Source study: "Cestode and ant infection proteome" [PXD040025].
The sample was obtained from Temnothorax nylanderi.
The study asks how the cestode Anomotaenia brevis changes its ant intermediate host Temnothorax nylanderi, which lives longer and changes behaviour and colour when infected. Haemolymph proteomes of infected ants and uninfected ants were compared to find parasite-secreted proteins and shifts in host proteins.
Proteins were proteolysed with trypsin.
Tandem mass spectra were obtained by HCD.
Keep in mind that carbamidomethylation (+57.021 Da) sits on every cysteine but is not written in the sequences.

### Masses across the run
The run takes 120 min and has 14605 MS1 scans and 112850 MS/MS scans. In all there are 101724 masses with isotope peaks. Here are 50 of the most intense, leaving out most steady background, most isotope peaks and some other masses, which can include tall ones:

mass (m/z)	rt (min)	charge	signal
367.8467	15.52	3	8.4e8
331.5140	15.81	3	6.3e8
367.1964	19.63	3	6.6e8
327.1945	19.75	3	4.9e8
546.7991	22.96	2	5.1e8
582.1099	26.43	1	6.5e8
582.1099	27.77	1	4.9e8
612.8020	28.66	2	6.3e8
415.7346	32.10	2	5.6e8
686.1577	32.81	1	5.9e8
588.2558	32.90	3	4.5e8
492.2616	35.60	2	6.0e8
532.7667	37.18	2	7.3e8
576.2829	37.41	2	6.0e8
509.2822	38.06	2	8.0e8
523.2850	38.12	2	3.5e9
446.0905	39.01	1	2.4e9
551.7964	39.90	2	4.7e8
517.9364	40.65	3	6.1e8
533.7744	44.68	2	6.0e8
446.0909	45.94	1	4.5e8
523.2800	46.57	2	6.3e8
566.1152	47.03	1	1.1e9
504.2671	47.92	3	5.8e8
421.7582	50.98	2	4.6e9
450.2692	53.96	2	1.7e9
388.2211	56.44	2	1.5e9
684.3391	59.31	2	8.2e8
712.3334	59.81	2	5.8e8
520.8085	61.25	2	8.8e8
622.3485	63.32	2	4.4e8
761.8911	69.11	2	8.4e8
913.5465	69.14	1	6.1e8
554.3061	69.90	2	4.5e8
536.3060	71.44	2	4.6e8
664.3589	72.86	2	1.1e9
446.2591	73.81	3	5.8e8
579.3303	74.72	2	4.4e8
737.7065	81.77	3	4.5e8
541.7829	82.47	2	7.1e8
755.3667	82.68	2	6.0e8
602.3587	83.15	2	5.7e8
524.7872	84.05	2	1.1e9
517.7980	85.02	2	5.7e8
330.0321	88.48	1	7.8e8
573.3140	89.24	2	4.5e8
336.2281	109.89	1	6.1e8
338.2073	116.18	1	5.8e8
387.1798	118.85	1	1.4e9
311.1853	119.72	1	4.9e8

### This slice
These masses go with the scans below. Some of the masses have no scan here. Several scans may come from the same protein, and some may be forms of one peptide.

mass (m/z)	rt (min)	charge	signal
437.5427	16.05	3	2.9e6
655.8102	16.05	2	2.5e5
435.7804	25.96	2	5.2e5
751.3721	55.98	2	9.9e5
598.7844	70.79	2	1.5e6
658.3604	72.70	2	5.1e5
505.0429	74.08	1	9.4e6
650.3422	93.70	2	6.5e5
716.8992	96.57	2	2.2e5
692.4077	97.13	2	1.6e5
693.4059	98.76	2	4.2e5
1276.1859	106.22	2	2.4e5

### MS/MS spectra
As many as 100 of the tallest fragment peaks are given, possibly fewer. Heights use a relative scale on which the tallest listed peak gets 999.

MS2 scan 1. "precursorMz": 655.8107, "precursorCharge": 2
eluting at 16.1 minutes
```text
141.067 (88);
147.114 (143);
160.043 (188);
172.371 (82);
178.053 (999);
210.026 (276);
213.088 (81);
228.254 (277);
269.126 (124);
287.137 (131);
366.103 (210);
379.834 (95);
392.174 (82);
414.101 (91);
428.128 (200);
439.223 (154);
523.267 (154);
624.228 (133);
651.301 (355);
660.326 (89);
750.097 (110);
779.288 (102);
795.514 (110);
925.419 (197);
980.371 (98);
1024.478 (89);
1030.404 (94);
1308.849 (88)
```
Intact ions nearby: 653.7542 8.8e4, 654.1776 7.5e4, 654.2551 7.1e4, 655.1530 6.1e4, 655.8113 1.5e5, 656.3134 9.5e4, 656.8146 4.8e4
Peptide candidates:
  ANTVHHPDYEK, probability 99%
Protein: Failed axon connections (DBV15_04707, A0A4S2KD03, Temnothorax longispinosus)
Matched peaks: 147.114 = y1, 269.126 = b3-H2O, 287.137 = b3, 439.223 = y3, 523.267 = b5, 651.301 = y5, 660.326 = b6, 925.419 = y7, 1024.478 = y8

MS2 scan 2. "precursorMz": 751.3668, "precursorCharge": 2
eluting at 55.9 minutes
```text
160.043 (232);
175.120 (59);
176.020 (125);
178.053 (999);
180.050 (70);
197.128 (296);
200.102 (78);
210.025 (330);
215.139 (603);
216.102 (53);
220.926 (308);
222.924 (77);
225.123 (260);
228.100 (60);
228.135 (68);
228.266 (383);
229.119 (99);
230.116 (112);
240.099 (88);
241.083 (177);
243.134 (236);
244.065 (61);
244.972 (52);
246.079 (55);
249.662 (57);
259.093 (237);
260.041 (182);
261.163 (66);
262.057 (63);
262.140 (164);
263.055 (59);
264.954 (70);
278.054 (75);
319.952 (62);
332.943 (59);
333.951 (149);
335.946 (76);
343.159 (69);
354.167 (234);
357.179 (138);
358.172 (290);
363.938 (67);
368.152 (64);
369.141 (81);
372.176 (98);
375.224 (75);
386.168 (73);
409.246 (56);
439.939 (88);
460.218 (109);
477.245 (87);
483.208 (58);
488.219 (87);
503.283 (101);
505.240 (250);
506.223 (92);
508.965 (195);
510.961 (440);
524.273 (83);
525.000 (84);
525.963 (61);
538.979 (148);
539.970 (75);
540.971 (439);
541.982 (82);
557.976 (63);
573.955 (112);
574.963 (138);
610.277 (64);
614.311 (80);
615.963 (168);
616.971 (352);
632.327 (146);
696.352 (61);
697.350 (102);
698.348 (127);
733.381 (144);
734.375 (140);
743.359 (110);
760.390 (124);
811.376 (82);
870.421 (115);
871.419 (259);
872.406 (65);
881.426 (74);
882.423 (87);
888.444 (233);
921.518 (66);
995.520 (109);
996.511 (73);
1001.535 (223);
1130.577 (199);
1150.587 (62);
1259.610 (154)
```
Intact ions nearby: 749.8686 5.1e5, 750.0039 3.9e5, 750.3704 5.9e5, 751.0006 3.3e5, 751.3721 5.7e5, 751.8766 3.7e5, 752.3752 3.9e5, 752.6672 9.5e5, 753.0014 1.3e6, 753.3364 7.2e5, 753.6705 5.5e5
Peptide candidates:
  ELEELQQEQLDK, probability 90%
Protein: Charged multivesicular body protein 4c (LOC112462628, A0A6J1QUG6, Temnothorax curvispinosus)
Matched peaks: 215.139 = a2, 225.123 = b2-H2O, 243.134 = b2, 262.140 = y2, 354.167 = b3-H2O, 357.179 = QLD internal, 372.176 = b3, 375.224 = y3, 386.168 = QQE internal, 483.208 = b4-H2O, 503.283 = y4, 614.311 = b5, 632.327 = y5, 743.359 = y6-NH3, 760.390 = y6, 870.421 = b7, 871.419 = y7-NH3, 888.444 = y7, 1001.535 = y8, 1130.577 = y9, 1259.610 = y10

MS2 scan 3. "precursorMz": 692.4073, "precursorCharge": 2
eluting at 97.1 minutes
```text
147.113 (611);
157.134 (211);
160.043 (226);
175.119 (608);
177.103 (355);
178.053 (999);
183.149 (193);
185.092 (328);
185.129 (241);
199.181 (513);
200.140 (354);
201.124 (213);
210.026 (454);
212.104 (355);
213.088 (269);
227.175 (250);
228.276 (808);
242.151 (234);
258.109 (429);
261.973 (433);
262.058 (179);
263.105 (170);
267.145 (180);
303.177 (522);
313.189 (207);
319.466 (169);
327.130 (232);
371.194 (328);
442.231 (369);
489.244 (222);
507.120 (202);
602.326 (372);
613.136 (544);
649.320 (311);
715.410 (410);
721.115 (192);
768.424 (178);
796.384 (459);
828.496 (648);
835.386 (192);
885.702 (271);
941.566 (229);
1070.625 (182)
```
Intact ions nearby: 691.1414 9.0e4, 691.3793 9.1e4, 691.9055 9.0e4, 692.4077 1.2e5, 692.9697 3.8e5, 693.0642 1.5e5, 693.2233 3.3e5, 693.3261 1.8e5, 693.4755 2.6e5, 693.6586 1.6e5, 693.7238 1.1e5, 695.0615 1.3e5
Peptide candidates:
  ALQEIILLADQR picked at isotope +1, probability 99%
Protein: Importin-7 (LOC112459077, A0A6J1Q929, Temnothorax curvispinosus)
Matched peaks: 157.134 = a2, 175.119 = y1, 185.129 = b2, 303.177 = y2, 313.189 = b3, 371.194 = LQE internal, 442.231 = b4, 489.244 = y4, 602.326 = y5, 715.410 = y6, 828.496 = y7, 941.566 = y8, 1070.625 = y9

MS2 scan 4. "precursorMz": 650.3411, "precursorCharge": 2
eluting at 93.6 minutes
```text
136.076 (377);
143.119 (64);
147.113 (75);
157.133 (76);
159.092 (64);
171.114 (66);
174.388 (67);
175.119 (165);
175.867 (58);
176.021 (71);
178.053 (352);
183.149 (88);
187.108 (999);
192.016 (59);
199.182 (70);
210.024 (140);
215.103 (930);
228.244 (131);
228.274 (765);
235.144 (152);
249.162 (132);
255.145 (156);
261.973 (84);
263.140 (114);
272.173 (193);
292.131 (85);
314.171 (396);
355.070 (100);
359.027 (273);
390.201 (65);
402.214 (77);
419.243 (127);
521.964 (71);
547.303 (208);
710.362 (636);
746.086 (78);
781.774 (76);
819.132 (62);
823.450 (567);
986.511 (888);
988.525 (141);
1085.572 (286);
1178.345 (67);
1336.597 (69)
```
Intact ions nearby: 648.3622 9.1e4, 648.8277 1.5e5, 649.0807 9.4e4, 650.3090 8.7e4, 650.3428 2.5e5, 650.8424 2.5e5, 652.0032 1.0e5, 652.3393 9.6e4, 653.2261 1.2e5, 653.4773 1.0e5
Peptide candidates:
  DVVYLYQFPR, probability 99%
Protein: Failed axon connections (DBV15_04707, A0A4S2KD03, Temnothorax longispinosus)
Matched peaks: 136.076 = immonium Y, 175.119 = y1, 187.108 = a2, 215.103 = b2, 235.144 = VY-CO internal, 255.145 = y2-NH3, 263.140 = VY internal, 272.173 = y2, 292.131 = YQ internal, 314.171 = b3, 402.214 = y3-NH3, 419.243 = y3, 547.303 = y4, 710.362 = y5, 823.450 = y6, 986.511 = y7, 1085.572 = y8

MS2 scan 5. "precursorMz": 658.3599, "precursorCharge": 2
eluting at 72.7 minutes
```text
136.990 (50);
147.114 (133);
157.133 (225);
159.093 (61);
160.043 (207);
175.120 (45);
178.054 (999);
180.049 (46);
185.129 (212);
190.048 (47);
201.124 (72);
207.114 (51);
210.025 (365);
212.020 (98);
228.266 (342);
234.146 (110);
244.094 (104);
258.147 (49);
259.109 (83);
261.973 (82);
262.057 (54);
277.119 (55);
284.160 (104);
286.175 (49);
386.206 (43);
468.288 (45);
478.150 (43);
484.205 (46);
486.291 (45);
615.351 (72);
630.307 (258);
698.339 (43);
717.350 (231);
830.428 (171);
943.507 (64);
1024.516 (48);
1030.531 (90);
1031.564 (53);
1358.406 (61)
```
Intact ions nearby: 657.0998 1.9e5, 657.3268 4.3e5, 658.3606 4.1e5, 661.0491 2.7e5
Peptide candidates:
  ALTSLLSPEQEK, probability 99%
Protein: Importin-7 (LOC112459077, A0A6J1Q929, Temnothorax curvispinosus)
Matched peaks: 147.114 = y1, 157.133 = a2, 185.129 = b2, 258.147 = y2-H2O, 286.175 = b3, 386.206 = y3-H2O, 468.288 = b5-H2O, 484.205 = PEQE internal, 486.291 = b5, 630.307 = y5, 717.350 = y6, 830.428 = y7, 943.507 = y8, 1030.531 = y9

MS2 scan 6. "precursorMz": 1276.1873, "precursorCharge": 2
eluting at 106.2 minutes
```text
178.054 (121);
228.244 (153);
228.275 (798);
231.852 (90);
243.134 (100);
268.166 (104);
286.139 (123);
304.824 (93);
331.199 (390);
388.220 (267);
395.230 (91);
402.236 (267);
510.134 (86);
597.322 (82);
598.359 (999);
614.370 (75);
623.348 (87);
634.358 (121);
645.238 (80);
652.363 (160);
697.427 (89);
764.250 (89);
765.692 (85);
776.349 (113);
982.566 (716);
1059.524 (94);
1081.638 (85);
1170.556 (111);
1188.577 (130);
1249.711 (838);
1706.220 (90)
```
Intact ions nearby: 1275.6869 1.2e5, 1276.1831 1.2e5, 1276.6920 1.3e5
Peptide candidates:
  ELLGIDTTTDELPAVPTSVPVAPSK picked at isotope +1, probability 90%
Protein: Charged multivesicular body protein 4c (LOC112462628, A0A6J1QUG6, Temnothorax curvispinosus)
Matched peaks: 243.134 = b2, 268.166 = PAV internal, 286.139 = GID internal, 331.199 = y3, 395.230 = b4-H2O, 402.236 = y4, 598.359 = y6, 623.348 = b6-H2O, 697.427 = y7, 982.566 = y10, 1059.524 = b10, 1081.638 = y11, 1170.556 = b11-H2O, 1188.577 = b11, 1249.711 = y13

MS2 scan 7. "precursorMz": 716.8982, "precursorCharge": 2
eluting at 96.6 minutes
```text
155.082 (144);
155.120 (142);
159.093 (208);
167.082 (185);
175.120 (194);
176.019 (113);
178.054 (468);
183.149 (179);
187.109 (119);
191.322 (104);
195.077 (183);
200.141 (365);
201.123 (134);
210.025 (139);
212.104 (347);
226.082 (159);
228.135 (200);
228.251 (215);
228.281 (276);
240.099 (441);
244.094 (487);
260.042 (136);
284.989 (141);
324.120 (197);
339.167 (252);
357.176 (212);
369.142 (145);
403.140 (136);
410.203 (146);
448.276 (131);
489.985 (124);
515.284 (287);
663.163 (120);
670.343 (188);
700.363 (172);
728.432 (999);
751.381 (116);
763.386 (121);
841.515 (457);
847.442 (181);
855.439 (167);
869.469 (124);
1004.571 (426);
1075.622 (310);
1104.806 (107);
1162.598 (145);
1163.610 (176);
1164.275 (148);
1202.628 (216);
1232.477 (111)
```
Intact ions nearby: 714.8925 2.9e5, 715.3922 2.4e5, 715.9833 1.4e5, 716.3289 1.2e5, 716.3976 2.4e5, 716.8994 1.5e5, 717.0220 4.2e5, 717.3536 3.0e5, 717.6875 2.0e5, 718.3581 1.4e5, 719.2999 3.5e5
Peptide candidates:
  ENLAYLPIETIR picked at isotope +1, probability 99%
Protein: Uncharacterized protein LOC112464103 (LOC112464103, A0A6J1QWH1, Temnothorax curvispinosus)
Matched peaks: 175.120 = y1, 226.082 = b2-H2O, 244.094 = b2, 339.167 = b3-H2O, 357.176 = b3, 410.203 = b4-H2O, 728.432 = y6, 841.515 = y7, 1004.571 = y8, 1075.622 = y9

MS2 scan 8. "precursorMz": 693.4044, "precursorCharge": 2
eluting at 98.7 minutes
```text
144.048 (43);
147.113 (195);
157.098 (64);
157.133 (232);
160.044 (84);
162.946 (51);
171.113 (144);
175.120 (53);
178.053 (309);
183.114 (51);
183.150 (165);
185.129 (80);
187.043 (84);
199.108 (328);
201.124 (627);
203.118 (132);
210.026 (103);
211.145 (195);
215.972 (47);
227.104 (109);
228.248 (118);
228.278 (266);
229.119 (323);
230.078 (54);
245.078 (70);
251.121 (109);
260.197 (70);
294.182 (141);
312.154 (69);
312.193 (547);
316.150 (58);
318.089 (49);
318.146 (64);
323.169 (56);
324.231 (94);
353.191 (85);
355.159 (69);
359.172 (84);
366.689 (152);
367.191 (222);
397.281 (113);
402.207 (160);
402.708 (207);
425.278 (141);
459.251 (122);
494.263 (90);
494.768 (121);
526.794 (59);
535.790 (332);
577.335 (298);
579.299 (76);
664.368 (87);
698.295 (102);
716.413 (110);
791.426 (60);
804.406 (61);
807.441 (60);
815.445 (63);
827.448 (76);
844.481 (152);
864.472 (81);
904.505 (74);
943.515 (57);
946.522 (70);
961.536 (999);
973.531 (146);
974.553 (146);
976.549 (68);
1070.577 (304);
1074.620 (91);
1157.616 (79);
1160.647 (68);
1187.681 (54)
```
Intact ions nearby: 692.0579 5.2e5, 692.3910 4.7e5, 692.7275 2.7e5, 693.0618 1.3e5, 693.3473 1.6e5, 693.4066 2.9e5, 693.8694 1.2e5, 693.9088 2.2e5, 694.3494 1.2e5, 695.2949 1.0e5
Peptide candidates:
  TPLLPSLSPYGLK, probability 99%
Protein: Failed axon connections (DBV15_04707, A0A4S2KD03, Temnothorax longispinosus)
Matched peaks: 147.113 = y1, 171.113 = a2, 199.108 = b2, 260.197 = y2, 294.182 = b3-H2O, 312.193 = b3, 318.146 = PYG internal, 324.231 = PLL internal, 397.281 = a4, 425.278 = b4, 577.335 = y5, 664.368 = y6, 961.536 = y9, 1074.620 = y10

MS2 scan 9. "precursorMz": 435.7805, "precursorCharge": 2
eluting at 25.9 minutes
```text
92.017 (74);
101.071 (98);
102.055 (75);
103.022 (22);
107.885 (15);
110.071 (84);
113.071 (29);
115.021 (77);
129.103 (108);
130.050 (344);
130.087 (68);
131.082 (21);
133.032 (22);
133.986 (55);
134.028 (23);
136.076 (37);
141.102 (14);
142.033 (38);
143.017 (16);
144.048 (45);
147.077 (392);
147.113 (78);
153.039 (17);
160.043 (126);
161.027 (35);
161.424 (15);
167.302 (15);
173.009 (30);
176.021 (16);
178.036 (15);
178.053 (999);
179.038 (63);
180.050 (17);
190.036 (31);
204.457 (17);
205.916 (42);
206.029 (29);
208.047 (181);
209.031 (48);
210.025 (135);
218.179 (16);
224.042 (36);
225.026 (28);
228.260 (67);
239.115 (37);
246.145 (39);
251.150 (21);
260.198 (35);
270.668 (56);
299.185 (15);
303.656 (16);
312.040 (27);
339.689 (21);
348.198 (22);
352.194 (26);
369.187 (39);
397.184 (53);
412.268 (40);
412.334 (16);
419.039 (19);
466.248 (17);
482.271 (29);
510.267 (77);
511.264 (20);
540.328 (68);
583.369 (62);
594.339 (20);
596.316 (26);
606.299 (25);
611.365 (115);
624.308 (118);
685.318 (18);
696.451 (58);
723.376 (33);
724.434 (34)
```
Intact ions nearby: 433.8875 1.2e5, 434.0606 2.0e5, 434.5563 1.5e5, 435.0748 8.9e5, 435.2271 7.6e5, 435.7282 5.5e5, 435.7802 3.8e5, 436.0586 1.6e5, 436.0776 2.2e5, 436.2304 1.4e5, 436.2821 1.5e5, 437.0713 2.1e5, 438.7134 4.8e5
Peptide candidates:
  RAAIQALK, probability 55%
  VGRQVALK, probability 30%
Protein: Charged multivesicular body protein 4c (LOC112462628, A0A6J1QUG6, Temnothorax curvispinosus), if the peptide is right
Matched peaks, taking the likeliest candidate: 101.071 = immonium Q, 129.103 = y1-H2O, 130.087 = y1-NH3, 147.113 = y1, 260.198 = y2, 270.668 = b5²⁺, 299.185 = b3, 412.268 = b4, 540.328 = b5, 583.369 = a6, 594.339 = b6-NH3, 611.365 = b6

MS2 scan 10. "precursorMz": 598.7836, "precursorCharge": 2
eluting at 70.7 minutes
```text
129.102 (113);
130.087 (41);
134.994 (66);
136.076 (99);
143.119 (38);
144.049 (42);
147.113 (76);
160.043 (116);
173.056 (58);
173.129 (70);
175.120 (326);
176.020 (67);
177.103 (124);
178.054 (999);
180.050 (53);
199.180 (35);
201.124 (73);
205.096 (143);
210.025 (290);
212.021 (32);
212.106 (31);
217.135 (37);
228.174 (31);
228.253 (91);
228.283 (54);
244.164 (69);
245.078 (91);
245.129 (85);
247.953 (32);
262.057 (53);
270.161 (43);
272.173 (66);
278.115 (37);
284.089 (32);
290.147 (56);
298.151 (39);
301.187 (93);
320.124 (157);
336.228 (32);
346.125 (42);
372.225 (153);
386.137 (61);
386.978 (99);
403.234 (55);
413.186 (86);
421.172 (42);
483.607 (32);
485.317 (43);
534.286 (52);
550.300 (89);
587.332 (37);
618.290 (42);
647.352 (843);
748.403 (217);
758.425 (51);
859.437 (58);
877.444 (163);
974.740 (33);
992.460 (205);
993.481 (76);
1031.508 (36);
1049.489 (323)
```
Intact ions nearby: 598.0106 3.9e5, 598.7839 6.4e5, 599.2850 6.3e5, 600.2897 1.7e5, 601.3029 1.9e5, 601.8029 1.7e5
Peptide candidates:
  FGDETPFIDR, probability 99%
Protein: Carboxylic ester hydrolase (LOC112464120, A0A6J1R0S3, Temnothorax curvispinosus)
Matched peaks: 173.056 = GD internal, 175.120 = y1, 177.103 = a2, 205.096 = b2, 217.135 = PF-CO internal, 245.078 = DE internal, 245.129 = PF internal, 290.147 = y2, 320.124 = b3, 346.125 = DET internal, 403.234 = y3, 550.300 = y4, 647.352 = y5, 748.403 = y6, 859.437 = y7-H2O, 877.444 = y7, 992.460 = y8, 1049.489 = y9

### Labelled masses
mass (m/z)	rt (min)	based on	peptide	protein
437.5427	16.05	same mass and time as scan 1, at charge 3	ANTVHHPDYEK	Failed axon connections (A0A4S2KD03)
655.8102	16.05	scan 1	ANTVHHPDYEK	Failed axon connections (A0A4S2KD03)
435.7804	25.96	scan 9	RAAIQALK (uncertain)	Charged multivesicular body protein 4c (A0A6J1QUG6), if the peptide is right
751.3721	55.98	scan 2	ELEELQQEQLDK	Charged multivesicular body protein 4c (A0A6J1QUG6)
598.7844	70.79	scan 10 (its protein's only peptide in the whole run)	FGDETPFIDR	Carboxylic ester hydrolase (A0A6J1R0S3) (rests on one peptide)
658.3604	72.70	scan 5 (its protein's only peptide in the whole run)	ALTSLLSPEQEK	Importin-7 (A0A6J1Q929) (rests on one peptide)
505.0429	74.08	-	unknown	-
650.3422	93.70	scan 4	DVVYLYQFPR	Failed axon connections (A0A4S2KD03)
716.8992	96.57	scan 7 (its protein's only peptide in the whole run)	ENLAYLPIETIR picked at isotope +1	Uncharacterized protein LOC112464103 (A0A6J1QWH1) (rests on one peptide)
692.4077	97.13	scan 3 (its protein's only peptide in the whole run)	ALQEIILLADQR picked at isotope +1	Importin-7 (A0A6J1Q929) (rests on one peptide)
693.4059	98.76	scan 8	TPLLPSLSPYGLK	Failed axon connections (A0A4S2KD03)
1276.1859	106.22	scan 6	ELLGIDTTTDELPAVPTSVPVAPSK picked at isotope +1	Charged multivesicular body protein 4c (A0A6J1QUG6)

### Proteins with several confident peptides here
- Scans 1, 4 and 8: 3 peptides of Failed axon connections (DBV15_04707, A0A4S2KD03, Temnothorax longispinosus). These scans cover residues 259-292 of its 582 residues.
- Scans 2 and 6: 2 peptides of Charged multivesicular body protein 4c (LOC112462628, A0A6J1QUG6, Temnothorax curvispinosus). These scans cover residues 164-200 of its 221 residues. Scan 9 may belong here too.
- Scans 3 and 5: 2 peptides of Importin-7 (LOC112459077, A0A6J1Q929, Temnothorax curvispinosus). These scans cover residues 912-935 of its 970 residues.